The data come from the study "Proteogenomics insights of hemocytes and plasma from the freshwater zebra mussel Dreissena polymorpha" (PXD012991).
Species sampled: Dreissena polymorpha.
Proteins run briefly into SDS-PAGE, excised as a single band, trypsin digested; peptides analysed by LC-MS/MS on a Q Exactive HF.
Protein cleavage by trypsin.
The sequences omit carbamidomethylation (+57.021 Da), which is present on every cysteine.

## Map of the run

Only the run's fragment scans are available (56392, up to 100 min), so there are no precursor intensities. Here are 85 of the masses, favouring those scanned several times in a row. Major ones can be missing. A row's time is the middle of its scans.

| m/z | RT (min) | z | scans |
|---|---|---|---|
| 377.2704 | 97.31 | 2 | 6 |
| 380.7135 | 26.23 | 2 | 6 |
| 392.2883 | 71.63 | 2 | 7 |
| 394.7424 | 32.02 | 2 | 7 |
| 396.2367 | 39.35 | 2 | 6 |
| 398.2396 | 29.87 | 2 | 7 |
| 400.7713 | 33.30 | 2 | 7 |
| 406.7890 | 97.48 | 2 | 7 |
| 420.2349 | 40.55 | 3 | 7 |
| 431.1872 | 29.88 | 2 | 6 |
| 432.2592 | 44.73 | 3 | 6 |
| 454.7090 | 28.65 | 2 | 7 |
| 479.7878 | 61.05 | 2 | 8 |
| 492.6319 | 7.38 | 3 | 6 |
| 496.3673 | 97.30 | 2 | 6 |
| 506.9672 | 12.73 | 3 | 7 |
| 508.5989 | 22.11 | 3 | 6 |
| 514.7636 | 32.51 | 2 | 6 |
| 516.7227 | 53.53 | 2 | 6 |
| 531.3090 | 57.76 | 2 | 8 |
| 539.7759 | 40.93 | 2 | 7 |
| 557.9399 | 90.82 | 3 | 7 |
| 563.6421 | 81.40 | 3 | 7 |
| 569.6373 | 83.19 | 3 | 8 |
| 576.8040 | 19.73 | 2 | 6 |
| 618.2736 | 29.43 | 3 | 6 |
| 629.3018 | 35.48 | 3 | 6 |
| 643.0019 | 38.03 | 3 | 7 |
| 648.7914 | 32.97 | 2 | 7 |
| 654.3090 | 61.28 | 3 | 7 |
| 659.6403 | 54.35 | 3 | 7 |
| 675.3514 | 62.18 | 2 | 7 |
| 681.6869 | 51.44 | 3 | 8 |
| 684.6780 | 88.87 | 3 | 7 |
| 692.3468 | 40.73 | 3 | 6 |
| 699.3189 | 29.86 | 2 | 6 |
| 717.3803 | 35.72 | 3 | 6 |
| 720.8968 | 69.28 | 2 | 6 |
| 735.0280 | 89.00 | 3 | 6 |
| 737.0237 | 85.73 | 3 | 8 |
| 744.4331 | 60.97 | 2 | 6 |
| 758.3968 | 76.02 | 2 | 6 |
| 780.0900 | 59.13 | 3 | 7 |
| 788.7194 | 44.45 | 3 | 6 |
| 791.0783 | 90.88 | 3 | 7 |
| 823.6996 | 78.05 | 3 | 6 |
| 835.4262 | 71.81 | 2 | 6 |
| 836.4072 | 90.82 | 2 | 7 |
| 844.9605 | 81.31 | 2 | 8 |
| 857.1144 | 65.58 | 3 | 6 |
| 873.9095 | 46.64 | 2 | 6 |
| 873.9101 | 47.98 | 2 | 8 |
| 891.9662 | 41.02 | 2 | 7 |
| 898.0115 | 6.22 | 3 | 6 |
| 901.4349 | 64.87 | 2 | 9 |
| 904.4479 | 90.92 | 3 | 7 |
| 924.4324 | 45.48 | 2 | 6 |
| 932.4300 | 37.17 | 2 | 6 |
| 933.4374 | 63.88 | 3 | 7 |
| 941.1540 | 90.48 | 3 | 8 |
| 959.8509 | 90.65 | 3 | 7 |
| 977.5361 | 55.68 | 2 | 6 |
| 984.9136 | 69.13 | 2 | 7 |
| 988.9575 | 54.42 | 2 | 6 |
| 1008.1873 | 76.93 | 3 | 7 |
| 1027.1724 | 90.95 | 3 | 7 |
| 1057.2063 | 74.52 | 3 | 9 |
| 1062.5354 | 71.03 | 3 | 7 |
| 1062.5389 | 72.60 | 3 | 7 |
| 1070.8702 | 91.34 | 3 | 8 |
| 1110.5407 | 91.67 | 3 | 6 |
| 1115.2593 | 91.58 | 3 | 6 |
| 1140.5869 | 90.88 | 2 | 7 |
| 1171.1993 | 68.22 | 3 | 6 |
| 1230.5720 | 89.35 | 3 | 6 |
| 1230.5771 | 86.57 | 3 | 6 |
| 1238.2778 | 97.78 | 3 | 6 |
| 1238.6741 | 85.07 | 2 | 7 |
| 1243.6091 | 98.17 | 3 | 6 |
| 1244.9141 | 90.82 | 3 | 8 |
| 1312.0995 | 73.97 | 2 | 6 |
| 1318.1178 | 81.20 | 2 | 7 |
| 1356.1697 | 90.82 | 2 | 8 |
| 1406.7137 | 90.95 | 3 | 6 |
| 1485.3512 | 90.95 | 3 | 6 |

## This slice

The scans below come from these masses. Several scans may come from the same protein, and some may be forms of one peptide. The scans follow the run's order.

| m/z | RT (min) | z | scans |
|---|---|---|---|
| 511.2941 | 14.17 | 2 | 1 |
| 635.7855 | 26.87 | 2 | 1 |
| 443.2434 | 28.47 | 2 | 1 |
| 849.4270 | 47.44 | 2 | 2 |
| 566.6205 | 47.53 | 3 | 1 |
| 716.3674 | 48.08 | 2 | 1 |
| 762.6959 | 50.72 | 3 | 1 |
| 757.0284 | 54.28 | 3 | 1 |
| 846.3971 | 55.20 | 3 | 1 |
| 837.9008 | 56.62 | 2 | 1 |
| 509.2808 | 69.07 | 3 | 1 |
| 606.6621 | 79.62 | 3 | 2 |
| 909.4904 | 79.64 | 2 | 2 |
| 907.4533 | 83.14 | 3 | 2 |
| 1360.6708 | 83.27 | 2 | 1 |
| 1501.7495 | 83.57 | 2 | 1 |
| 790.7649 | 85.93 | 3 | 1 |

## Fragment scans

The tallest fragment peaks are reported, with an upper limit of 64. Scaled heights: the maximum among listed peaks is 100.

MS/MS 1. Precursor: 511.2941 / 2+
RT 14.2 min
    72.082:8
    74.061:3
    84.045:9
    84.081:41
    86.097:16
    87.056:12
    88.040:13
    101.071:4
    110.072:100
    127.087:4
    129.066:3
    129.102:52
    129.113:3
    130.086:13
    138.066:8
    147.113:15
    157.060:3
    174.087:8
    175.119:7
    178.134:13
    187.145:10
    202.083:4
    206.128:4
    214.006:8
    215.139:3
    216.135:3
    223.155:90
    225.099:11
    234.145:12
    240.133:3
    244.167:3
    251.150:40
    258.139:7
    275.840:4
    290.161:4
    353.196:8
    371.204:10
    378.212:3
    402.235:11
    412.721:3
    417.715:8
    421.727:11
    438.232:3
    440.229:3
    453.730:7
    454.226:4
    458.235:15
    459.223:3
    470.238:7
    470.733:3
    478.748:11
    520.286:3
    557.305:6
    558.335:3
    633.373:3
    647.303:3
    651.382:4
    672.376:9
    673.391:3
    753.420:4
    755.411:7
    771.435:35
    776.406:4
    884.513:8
Best match: HITLVSHSK (secure, 99%)
Assigned peaks: 110.072: immonium H, 223.155: a2, 129.102: y1-H2O, 84.081: immonium K-NH3, 251.150: b2, 771.435: y7, 86.097: immonium L/I, 147.113: y1, 458.235: y4, 130.086: y1-NH3, 234.145: y2, 225.099: int(SH), 371.204: y3, 187.145: int(IT-CO), 884.513: y8, 72.082: immonium V, 353.196: y3-H2O, 557.305: y5, 753.420: y7-H2O, 651.382: b6, 633.373: b6-H2O, 74.061: immonium T, 215.139: int(IT), 216.135: y2-H2O, 440.229: y4-H2O

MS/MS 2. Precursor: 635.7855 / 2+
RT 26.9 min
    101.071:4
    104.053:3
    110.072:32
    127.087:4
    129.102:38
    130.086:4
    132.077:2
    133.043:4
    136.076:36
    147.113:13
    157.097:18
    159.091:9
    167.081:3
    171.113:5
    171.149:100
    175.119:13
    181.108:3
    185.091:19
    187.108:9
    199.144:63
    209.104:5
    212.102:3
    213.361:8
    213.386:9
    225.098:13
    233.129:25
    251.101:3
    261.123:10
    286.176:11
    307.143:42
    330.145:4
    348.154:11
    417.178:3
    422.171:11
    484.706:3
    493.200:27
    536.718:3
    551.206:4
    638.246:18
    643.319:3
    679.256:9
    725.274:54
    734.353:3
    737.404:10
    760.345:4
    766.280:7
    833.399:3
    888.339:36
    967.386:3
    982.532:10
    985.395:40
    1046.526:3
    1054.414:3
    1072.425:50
Best match: VVSPYSSEDCK (secure, 99%)
Assigned peaks: 171.149: a2, 199.144: b2, 725.274: y6, 1072.425: y9, 307.143: y2, 985.395: y8, 129.102: y1-H2O, 136.076: immonium Y, 888.339: y7, 493.200: y8++, 233.129: int(PY-CO), 185.091: int(SP), 157.097: int(SP-CO), 638.246: y5, 147.113: y1, 286.176: b3, 348.154: int(SPY), 422.171: y3, 261.123: int(PY), 187.108: int(VS), 679.256: int(PYSSED), 130.086: y1-NH3, 133.043: immonium C(cam), 330.145: int(SPY-H2O), 167.081: int(SP-H2O), 536.718: y9++, 1054.414: y9-H2O, 967.386: y8-H2O, 251.101: int(YS)

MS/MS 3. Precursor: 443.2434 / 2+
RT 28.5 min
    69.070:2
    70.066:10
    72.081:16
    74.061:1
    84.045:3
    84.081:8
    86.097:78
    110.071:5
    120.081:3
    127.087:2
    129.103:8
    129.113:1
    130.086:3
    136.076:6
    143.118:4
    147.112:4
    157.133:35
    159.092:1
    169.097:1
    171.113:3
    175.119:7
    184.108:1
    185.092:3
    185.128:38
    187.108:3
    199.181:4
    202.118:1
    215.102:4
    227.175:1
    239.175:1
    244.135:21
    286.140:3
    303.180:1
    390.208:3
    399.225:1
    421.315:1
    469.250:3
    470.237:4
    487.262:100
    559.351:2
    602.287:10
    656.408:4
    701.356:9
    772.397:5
Best match: IAVDPSAGR (secure, 99%)
Assigned peaks: 487.262: y5, 86.097: immonium L/I, 185.128: b2, 157.133: a2, 244.135: y5++, 72.081: immonium V, 602.287: y6, 70.066: immonium P, 701.356: y7, 175.119: y1, 772.397: y8, 143.118: int(AV-CO), 470.237: y5-NH3, 215.102: int(VD), 171.113: int(AV), 187.108: int(VD-CO), 185.092: int(PS), 390.208: y4, 286.140: int(AVD), 469.250: y5-H2O, 303.180: y3, 399.225: b4, 129.113: immonium R

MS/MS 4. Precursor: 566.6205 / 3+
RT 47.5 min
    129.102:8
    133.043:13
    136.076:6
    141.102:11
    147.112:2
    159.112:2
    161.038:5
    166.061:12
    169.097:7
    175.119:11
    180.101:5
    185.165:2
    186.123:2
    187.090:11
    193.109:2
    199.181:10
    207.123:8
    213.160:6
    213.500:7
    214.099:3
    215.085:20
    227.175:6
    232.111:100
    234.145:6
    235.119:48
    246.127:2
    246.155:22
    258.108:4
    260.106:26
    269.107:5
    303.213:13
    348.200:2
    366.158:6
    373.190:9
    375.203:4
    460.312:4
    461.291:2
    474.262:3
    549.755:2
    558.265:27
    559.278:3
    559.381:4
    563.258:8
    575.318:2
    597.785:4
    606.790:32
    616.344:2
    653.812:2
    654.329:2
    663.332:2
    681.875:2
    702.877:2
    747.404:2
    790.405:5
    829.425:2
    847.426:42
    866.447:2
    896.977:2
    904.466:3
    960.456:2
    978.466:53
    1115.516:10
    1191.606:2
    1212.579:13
Best match: CVILPHMGTNTVEAR (secure, 99%)
Assigned peaks: 232.111: a2, 978.466: y9, 235.119: int(PH), 847.426: y8, 606.790: y11++, 558.265: y10++, 260.106: b2, 246.155: y2, 133.043: a1, 1212.579: y11, 175.119: y1, 199.181: int(IL-CO), 1115.516: y10, 373.190: b3, 207.123: int(PH-CO), 227.175: int(IL), 213.160: int(VI), 366.158: int(PHM), 269.107: int(HM), 790.405: y7, 597.785: y11-H2O++, 375.203: y3, 474.262: y4, 960.456: y9-H2O, 663.332: y12++, 185.165: int(VI-CO), 575.318: y5, 549.755: y10-NH3++, 829.425: y8-H2O, 653.812: b12-NH3++, 348.200: int(LPH), 654.329: y12-H2O++

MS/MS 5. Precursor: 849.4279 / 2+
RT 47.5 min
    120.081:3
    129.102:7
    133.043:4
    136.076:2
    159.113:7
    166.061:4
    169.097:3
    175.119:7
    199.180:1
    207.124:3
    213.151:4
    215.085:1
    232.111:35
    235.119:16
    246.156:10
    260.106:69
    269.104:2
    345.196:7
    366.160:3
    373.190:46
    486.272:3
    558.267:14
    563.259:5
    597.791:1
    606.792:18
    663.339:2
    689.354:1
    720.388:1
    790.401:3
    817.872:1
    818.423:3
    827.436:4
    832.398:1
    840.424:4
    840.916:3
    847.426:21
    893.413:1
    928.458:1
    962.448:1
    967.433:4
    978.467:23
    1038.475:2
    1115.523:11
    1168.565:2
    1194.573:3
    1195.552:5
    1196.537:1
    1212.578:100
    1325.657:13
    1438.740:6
Same neutral mass as scan 4, at another charge and at about the same time. The peaks in common include scan 4's y7, y8, y9, y10, y10++, y11, y11++ and y12++.
Best match: CVILPHMGTNTVEAR (secure, 99%)
Assigned peaks: 1212.578: y11, 260.106: b2, 373.190: b3, 232.111: a2, 978.467: y9, 847.426: y8, 606.792: y11++, 235.119: int(PH), 558.267: y10++, 1325.657: y12, 1115.523: y10, 246.156: y2, 345.196: a3, 175.119: y1, 1438.740: y13, 1195.552: y11-NH3, 133.043: a1, 840.424: precursor-H2O++, 1194.573: y11-H2O, 840.916: precursor-NH3++, 366.160: int(PHM), 790.401: y7, 486.272: b4, 207.124: int(PH-CO), 663.339: y12++, 269.104: int(HM), 597.791: y11-H2O++, 689.354: y6, 720.388: b6

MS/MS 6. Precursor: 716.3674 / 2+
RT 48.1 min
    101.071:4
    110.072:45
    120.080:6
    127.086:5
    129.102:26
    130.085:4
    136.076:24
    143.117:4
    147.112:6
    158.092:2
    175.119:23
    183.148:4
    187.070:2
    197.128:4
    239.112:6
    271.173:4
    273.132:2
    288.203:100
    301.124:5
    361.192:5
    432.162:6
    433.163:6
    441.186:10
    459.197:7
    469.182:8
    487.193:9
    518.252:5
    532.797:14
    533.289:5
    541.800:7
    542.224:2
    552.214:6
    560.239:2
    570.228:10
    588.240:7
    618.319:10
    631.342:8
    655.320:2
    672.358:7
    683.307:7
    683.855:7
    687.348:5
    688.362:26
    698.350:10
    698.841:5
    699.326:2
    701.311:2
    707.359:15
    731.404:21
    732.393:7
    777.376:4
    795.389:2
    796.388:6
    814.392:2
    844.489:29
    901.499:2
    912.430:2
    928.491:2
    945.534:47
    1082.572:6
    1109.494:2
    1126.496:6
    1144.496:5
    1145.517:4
Best match: EGYHTLLNTDIR (secure, 99%)
Assigned peaks: 288.203: y2, 945.534: y8, 110.072: immonium H, 844.489: y7, 136.076: immonium Y, 175.119: y1, 731.404: y6, 707.359: precursor-H2O++, 532.797: y9-H2O++, 570.228: b5-H2O, 618.319: y5, 487.193: b4, 469.182: b4-H2O, 588.240: b5, 541.800: y9++, 459.197: a4, 683.307: b6-H2O, 239.112: int(HT), 533.289: y9-NH3++, 271.173: y2-NH3, 187.070: b2, 158.092: y1-NH3

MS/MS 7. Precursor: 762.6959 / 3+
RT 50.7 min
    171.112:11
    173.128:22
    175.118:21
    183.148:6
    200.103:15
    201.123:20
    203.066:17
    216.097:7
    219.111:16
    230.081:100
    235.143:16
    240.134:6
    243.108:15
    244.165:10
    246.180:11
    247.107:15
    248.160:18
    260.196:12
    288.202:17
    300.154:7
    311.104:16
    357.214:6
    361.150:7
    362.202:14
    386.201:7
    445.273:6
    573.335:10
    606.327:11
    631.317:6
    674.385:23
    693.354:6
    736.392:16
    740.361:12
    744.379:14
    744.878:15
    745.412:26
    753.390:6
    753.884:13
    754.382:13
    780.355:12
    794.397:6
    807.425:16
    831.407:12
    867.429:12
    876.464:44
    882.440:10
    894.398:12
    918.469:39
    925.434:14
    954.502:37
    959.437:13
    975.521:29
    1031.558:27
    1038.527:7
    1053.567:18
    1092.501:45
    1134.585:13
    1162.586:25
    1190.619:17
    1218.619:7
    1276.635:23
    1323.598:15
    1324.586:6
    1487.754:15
Best match: YM(+15.99)NGAASSPEAHVFAYGAAQVK with an M+1 precursor (probable, 95%)
Assigned peaks: 954.502: y9, 1053.567: y10, 1190.619: y11, 311.104: b2, 807.425: y8, 736.392: y7, 247.107: b2-CH4SO, 744.878: y14++ 13C, 1487.754: y14, 744.379: y14++, 831.407: y16++, 246.180: y2, 573.335: y6, 361.150: b3-CH4SO, 357.214: y3-NH3, 445.273: y4

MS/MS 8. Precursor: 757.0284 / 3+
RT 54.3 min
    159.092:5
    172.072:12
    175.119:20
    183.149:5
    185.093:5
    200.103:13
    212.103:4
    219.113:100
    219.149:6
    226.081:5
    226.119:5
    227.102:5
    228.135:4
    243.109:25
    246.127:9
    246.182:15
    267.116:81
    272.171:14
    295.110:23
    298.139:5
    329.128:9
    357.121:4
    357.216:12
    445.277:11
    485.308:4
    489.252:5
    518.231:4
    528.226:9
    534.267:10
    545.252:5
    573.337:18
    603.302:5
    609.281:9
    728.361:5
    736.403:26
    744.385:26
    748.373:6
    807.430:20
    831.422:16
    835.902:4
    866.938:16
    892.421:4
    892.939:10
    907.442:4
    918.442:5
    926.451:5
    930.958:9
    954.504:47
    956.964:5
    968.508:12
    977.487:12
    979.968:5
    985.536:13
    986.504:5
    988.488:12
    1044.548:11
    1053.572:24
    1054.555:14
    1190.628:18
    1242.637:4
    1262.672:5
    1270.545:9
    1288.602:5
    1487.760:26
Best match: YMNGAASSPEAHVFAYGAAQVK (secure, 99%)
Assigned peaks: 219.113: int(FA), 267.116: a2, 954.504: y9, 1487.760: y14, 744.385: y14++, 736.403: y7, 243.109: int(NGA), 1053.572: y10, 295.110: b2, 807.430: y8, 1190.628: y11, 573.337: y6, 866.938: y17++, 831.422: y16++, 246.182: y2, 200.103: int(AQ), 357.216: y3-NH3, 172.072: int(NG), 445.277: y4, 534.267: int(PEAHV), 930.958: y19++, 298.139: int(PEA), 227.102: int(PE), 185.093: int(SP), 228.135: int(QV)

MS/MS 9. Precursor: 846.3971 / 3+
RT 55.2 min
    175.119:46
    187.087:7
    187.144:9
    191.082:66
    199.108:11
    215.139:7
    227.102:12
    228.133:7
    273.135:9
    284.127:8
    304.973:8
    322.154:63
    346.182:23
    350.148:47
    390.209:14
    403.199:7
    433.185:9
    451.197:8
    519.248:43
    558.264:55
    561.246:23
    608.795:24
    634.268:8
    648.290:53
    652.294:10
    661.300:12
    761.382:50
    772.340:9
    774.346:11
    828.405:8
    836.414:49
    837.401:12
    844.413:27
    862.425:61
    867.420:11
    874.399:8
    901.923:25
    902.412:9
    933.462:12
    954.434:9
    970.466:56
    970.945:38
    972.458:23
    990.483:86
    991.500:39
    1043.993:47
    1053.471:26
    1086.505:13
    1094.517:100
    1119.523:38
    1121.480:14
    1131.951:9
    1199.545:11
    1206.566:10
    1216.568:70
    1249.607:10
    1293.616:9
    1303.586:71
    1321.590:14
Best match: YWTFHDRDISPEGATLEETNR (secure, 99%)
Assigned peaks: 1094.517: y19++, 990.483: y9, 1303.586: b10-H2O, 1216.568: y11, 322.154: a2, 862.425: y7, 970.466: y17++, 648.290: y5, 761.382: y6, 1043.993: y18++, 350.148: b2, 175.119: y1, 519.248: y4, 1119.523: y10, 844.413: y15++, 901.923: y16++, 608.795: y11++, 972.458: y9-H2O, 561.246: b8++, 390.209: y3, 1121.480: b8, 1321.590: b10, 933.462: y8, 661.300: b10++, 227.102: int(PE), 774.346: b12++, 1199.545: y11-NH3, 199.108: int(PE-CO), 652.294: b10-H2O++, 433.185: b3-H2O, 187.144: int(TL-CO), 451.197: b3, 215.139: int(TL)

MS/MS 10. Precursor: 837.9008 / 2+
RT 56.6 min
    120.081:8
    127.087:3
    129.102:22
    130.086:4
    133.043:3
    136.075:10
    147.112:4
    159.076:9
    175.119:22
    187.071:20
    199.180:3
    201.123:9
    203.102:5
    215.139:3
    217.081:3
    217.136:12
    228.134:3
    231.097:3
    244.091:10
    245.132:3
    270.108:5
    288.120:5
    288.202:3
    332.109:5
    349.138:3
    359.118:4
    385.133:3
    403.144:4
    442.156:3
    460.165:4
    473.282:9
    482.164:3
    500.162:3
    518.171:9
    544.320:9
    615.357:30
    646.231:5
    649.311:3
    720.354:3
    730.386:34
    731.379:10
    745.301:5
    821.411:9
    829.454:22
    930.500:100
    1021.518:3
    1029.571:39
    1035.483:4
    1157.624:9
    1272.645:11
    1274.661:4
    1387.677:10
Best match: DATDDQVTVDAANAIR (secure, 99%)
Assigned peaks: 930.500: y9, 1029.571: y10, 730.386: y7, 615.357: y6, 175.119: y1, 829.454: y8, 187.071: b2, 1272.645: y12, 244.091: int(DQ), 1387.677: y13, 518.171: b5, 201.123: int(VT), 1157.624: y11, 159.076: a2, 544.320: y5, 473.282: y4, 332.109: int(TDD), 646.231: b6, 288.120: b3, 270.108: b3-H2O, 745.301: b7, 359.118: int(DDQ), 460.165: int(TDDQ), 403.144: b4, 500.162: b5-H2O, 228.134: int(QV), 217.081: int(TD), 288.202: y2, 385.133: b4-H2O

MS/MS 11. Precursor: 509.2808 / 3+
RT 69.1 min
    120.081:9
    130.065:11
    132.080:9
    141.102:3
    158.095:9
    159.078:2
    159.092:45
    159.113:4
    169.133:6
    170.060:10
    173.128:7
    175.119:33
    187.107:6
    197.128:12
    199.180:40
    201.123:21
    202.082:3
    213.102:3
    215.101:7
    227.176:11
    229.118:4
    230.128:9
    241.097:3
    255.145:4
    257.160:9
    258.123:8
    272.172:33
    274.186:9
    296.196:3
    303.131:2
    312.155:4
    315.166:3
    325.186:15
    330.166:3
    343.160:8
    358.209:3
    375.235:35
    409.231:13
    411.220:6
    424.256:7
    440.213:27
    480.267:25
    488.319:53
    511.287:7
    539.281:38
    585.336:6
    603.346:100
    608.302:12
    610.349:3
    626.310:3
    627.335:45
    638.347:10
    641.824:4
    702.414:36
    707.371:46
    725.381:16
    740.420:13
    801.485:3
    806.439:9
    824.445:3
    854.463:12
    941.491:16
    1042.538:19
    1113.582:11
Best match: LLWATSNLFAHPR (secure, 99%)
Assigned peaks: 159.092: immonium W, 627.335: y5, 199.180: a2, 272.172: y2, 175.119: y1, 480.267: y4, 1042.538: y9, 941.491: y8, 409.231: y3, 740.420: y6, 854.463: y7, 1113.582: y10, 227.176: b2, 158.095: y1-NH3, 120.081: immonium F, 585.336: b5, 255.145: y2-NH3, 641.824: y11-NH3++, 315.166: int(SNL), 303.131: int(TSN)
Likely co-fragmented peptide: VPVQDVSVVDLTVR, charge 3, m/z 509.29; its peaks: 197.128: b2, 274.186: y2, 296.196: b3, 375.235: y3, 424.256: b4, 488.319: y4, 539.281: b5, 603.346: y5, 638.347: b6, 702.414: y6, 725.381: b7, 801.485: y7, 824.445: b8

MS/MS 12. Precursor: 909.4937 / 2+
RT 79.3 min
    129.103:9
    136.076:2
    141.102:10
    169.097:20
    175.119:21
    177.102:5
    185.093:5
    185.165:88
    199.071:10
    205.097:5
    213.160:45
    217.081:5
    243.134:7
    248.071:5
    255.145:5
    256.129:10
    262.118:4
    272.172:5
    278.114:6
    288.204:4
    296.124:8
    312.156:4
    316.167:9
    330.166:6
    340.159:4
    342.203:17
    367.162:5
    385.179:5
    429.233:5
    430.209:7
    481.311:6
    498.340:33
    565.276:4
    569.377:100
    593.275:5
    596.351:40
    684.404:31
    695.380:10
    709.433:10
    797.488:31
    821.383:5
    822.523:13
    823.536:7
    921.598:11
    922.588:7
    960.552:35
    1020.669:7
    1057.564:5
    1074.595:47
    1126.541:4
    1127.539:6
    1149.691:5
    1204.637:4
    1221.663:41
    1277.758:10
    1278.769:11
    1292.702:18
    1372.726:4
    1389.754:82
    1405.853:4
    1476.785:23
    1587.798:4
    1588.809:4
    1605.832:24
Best match: VIESPAFNYLDAPIIR (secure, 99%)
Assigned peaks: 569.377: y5, 185.165: a2, 1389.754: y12, 1074.595: y9, 213.160: b2, 1221.663: y10, 960.552: y8, 498.340: y4, 684.404: y6, 797.488: y7, 1605.832: y14, 1476.785: y13, 175.119: y1, 169.097: int(PA), 1292.702: y11, 342.203: b3, 256.129: int(SPA), 141.102: int(PA-CO), 695.380: y12++, 199.071: int(ES-H2O), 316.167: int(PAF), 243.134: int(IE), 430.209: int(PAFN), 330.166: int(IES), 481.311: y4-NH3, 278.114: int(NY), 593.275: int(PAFNY), 185.093: int(SP), 217.081: int(ES), 1057.564: y9-NH3, 429.233: b4, 1588.809: y14-NH3, 1204.637: y10-NH3, 262.118: int(FN), 1372.726: y12-NH3, 312.156: int(IES-H2O), 288.204: y2, 136.076: immonium Y

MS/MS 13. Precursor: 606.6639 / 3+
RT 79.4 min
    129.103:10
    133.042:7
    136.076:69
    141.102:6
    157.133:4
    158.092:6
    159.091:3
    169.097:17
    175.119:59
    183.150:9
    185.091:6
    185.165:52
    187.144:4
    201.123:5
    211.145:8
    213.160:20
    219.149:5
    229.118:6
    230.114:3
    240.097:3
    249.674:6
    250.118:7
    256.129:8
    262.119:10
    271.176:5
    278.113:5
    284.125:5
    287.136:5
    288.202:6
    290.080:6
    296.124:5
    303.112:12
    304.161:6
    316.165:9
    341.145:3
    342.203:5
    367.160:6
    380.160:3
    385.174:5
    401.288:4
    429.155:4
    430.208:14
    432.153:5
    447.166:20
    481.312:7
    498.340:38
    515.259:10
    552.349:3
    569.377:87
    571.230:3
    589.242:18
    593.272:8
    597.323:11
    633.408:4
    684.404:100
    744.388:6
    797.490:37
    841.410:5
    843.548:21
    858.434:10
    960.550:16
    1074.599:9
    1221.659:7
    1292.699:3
Same neutral mass as scan 12, at another charge and at about the same time. Recurring here: scan 12's y4, y5, y6, y7, y8, y9, y10 and y11.
Best match: VIESPAFNYLDAPIIR (secure, 99%)
Assigned peaks: 684.404: y6, 569.377: y5, 136.076: immonium Y, 175.119: y1, 185.165: a2, 498.340: y4, 797.490: y7, 213.160: b2, 169.097: int(PA), 960.550: y8, 430.208: int(PAFN), 597.323: b6, 262.119: int(FN), 858.434: b8, 316.165: int(PAF), 1074.599: y9, 183.150: int(PI-CO), 211.145: int(PI), 593.272: int(PAFNY), 256.129: int(SPA), 250.118: int(NY-CO), 481.312: y4-NH3, 1221.659: y10, 249.674: y4++, 229.118: int(LD), 288.202: y2, 141.102: int(PA-CO), 185.091: int(SP), 158.092: y1-NH3, 744.388: b7, 271.176: y2-NH3, 201.123: int(LD-CO), 342.203: b3, 278.113: int(NY), 841.410: b8-NH3, 385.174: int(ESPA), 284.125: int(DAP), 401.288: y3, 552.349: y5-NH3, 1292.699: y11

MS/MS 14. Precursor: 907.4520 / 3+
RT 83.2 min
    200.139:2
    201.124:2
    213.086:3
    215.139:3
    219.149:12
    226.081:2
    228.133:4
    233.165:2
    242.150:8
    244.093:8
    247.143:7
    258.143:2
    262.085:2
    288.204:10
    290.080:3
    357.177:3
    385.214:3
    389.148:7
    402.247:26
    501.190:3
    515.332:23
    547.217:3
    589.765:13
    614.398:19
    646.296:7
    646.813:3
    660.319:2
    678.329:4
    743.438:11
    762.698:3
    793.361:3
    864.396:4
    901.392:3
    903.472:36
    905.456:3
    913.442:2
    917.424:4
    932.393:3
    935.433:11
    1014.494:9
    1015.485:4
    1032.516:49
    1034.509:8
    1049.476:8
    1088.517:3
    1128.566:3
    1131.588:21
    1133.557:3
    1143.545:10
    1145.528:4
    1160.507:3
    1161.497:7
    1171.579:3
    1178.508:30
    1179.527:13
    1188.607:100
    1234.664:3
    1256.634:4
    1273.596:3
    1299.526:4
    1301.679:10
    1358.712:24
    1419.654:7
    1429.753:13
Best match: FVGTCLDAANELAGIGVECEVINLR (secure, 99%)
Assigned peaks: 1188.607: y10, 1032.516: y8, 903.472: y7, 1178.508: b11, 402.247: y3, 1358.712: y12, 515.332: y4, 1131.588: y9, 614.398: y5, 1429.753: y13, 219.149: a2, 743.438: y6, 935.433: b9, 1301.679: y11, 288.204: y2, 1014.494: y8-H2O, 244.093: int(NE), 1049.476: b10, 242.150: int(LAG), 389.148: int(CLD), 1419.654: b14, 247.143: b2, 1161.497: b11-NH3, 917.424: b9-H2O, 228.133: int(IN), 678.329: b6, 864.396: b8, 1015.485: y8-NH3, 793.361: b7, 357.177: int(NEL), 1171.579: y10-NH3, 1160.507: b11-H2O, 290.080: int(EC), 1273.596: b12-H2O, 385.214: y3-NH3, 262.085: int(TC), 200.139: int(IN-CO), 226.081: int(NE-H2O), 258.143: int(VGT), 660.319: b6-H2O

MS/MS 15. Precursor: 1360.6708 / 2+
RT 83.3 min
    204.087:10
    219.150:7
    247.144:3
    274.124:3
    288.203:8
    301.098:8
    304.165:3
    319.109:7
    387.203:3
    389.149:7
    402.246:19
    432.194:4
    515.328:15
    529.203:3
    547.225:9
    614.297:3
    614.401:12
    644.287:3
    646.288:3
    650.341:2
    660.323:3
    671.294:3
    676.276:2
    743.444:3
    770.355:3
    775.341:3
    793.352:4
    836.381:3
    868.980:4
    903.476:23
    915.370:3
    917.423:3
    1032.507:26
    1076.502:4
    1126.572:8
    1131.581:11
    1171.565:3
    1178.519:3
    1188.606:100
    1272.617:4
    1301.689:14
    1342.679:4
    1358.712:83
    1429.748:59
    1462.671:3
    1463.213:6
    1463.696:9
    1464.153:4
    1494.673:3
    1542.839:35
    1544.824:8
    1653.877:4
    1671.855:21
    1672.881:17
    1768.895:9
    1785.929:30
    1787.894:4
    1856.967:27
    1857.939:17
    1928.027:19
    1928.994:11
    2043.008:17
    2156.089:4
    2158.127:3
The same neutral mass as scan 14, at another charge and at about the same time. The peaks in common include that scan's y6, y7, y8, y9, y10, y11, y12 and y13.
Best match: FVGTCLDAANELAGIGVECEVINLR (secure, 99%)
Assigned peaks: 1188.606: y10, 1358.712: y12, 1429.748: y13, 1542.839: y14, 1785.929: y16, 1856.967: y17, 1032.507: y8, 903.476: y7, 1671.855: y15, 402.246: y3, 1928.027: y18, 2043.008: y19, 515.328: y4, 1301.689: y11, 614.401: y5, 1131.581: y9, 547.225: b5-H2O, 1768.895: y16-NH3, 288.203: y2, 301.098: int(GTC-H2O), 219.150: a2, 389.149: int(CLD), 319.109: int(GTC), 2156.089: y20, 793.352: b7, 1653.877: y15-H2O, 432.194: int(GTCL), 917.423: b9-H2O, 1178.519: b11, 775.341: b7-H2O, 304.165: b3, 1171.565: y10-NH3, 743.444: y6, 247.144: b2, 274.124: int(CL), 387.203: b4-H2O, 660.323: b6-H2O

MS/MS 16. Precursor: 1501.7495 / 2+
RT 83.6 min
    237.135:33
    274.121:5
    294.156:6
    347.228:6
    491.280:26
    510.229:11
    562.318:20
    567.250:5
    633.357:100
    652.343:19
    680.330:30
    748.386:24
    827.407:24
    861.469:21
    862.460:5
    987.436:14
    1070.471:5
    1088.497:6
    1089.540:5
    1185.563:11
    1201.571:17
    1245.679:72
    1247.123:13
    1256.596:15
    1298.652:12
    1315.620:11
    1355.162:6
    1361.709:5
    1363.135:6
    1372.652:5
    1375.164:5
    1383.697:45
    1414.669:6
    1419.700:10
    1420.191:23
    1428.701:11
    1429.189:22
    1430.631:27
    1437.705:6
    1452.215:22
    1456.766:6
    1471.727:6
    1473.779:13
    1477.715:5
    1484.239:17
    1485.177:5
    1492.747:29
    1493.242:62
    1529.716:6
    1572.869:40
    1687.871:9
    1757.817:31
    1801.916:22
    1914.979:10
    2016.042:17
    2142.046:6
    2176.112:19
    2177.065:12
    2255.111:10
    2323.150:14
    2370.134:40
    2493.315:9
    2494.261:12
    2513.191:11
Best match: VHGSEGLFCTINDVIDREVLDAAGSSLK (secure, 99%)
Assigned peaks: 633.357: y7, 1245.679: y12, 1493.242: precursor-NH3++, 1383.697: y26++, 2370.134: b21, 1572.869: y15, 237.135: b2, 1757.817: b16, 680.330: b7, 1492.747: precursor-H2O++, 1430.631: b13, 491.280: y5, 827.407: b8, 748.386: y8, 1420.191: b27-NH3++, 1452.215: y27++, 1801.916: y17, 861.469: y9, 562.318: y6, 2176.112: y20, 652.343: a7, 1201.571: b11, 2016.042: y19, 1256.596: b23++, 987.436: b9, 2323.150: y21, 1247.123: y23++, 1473.779: y14, 510.229: b5, 1185.563: b21++, 1428.701: b27++, 1315.620: b12, 1914.979: y18, 1419.700: b27-H2O++, 2255.111: b20, 1687.871: y16, 347.228: y3, 2142.046: b19, 294.156: b3, 1355.162: y25++, 1363.135: b26-H2O++, 1088.497: b10, 1456.766: y14-NH3, 1529.716: b14, 567.250: b6, 1070.471: b10-H2O, 1375.164: y26-NH3++

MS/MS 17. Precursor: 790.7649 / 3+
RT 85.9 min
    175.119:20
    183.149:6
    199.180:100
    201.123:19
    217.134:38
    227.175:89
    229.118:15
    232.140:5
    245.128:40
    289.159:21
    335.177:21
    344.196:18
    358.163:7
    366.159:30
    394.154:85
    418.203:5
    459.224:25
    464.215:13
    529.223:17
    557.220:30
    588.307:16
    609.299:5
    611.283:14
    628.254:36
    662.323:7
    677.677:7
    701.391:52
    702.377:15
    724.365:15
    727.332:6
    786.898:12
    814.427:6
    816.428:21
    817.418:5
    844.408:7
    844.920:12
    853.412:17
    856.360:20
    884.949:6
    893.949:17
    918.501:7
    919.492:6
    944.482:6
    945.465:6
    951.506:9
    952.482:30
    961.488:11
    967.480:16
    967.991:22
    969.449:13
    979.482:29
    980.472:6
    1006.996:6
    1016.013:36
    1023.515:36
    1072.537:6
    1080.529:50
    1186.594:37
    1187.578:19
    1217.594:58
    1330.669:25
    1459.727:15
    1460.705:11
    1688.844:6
Best match: LILPFVDLELHTYDLGIENR (secure, 99%)
Assigned peaks: 199.180: a2, 227.175: b2, 1217.594: y10, 701.391: y6, 1080.529: y9, 245.128: int(PF), 217.134: int(PF-CO), 1016.013: y17++, 979.482: y8, 1330.669: y11, 459.224: int(PFVD), 289.159: y2, 816.428: y7, 175.119: y1, 201.123: int(DL-CO), 344.196: int(PFV), 893.949: y15++, 588.307: y5, 967.480: y16++, 229.118: int(DL), 1459.727: y12, 786.898: y13++, 358.163: int(DLE), 844.408: y14++, 677.677: y17+++, 1006.996: y17-H2O++, 1072.537: y18++, 884.949: y15-H2O++, 418.203: y3, 609.299: y10++

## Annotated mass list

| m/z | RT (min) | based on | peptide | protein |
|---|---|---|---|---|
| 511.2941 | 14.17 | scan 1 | HITLVSHSK | Pyruvate dehydrogenase E1 component subunit beta (A0A9D4MHE8) |
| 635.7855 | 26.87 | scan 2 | VVSPYSSEDCK | Pyruvate dehydrogenase E1 component subunit beta (A0A9D4MHE8) |
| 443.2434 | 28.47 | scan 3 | IAVDPSAGR | Xylose isomerase (A0A9D4E4B6) |
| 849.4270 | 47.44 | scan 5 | CVILPHMGTNTVEAR | Glyoxylate reductase/hydroxypyruvate reductase (A0A9D4F1R7) |
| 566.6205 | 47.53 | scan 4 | CVILPHMGTNTVEAR | Glyoxylate reductase/hydroxypyruvate reductase (A0A9D4F1R7) |
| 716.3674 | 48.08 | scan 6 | EGYHTLLNTDIR | Xylose isomerase (A0A9D4E4B6) |
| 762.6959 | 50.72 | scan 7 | YM(+15.99)NGAASSPEAHVFAYGAAQVK with an M+1 precursor | Xylose isomerase (A0A9D4E4B6) |
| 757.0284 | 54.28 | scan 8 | YMNGAASSPEAHVFAYGAAQVK | Xylose isomerase (A0A9D4E4B6) |
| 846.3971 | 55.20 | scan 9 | YWTFHDRDISPEGATLEETNR | Xylose isomerase (A0A9D4E4B6) |
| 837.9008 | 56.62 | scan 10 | DATDDQVTVDAANAIR | Isocitrate dehydrogenase [NADP] (A0A9D4R7W7) |
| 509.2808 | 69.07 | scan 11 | LLWATSNLFAHPR | Xylose isomerase (A0A9D4E4B6) |
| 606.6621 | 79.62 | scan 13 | VIESPAFNYLDAPIIR | Pyruvate dehydrogenase E1 component subunit beta (A0A9D4MHE8) |
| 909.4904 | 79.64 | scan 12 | VIESPAFNYLDAPIIR | Pyruvate dehydrogenase E1 component subunit beta (A0A9D4MHE8) |
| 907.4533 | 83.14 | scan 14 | FVGTCLDAANELAGIGVECEVINLR | Pyruvate dehydrogenase E1 component subunit beta (A0A9D4MHE8) |
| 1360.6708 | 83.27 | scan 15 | FVGTCLDAANELAGIGVECEVINLR | Pyruvate dehydrogenase E1 component subunit beta (A0A9D4MHE8) |
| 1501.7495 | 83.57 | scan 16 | VHGSEGLFCTINDVIDREVLDAAGSSLK | Glyoxylate reductase/hydroxypyruvate reductase (A0A9D4F1R7) |
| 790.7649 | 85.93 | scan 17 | LILPFVDLELHTYDLGIENR | Isocitrate dehydrogenase [NADP] (A0A9D4R7W7) |

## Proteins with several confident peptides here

- Scans 1, 2, 12, 13, 14 and 15: 4 peptides of Pyruvate dehydrogenase E1 component subunit beta (DPMN_000470, A0A9D4MHE8). These scans cover residues 174-184, 236-269 and 309-324 of its 360 residues.
- Scans 3, 6, 7, 8, 9 and 11: 5 peptides of Xylose isomerase (DPMN_174954, A0A9D4E4B6). These scans cover residues 35-43, 122-142, 162-196 and 217-228 of its 301 residues.
- Scans 4, 5 and 16: 2 peptides of Glyoxylate reductase/hydroxypyruvate reductase (DPMN_168423, A0A9D4F1R7). These scans cover residues 44-71 and 281-295 of its 311 residues.
- Scans 10 and 17: 2 peptides of Isocitrate dehydrogenase [NADP] (DPMN_100112, A0A9D4R7W7). These scans cover residues 18-53 of its 399 residues.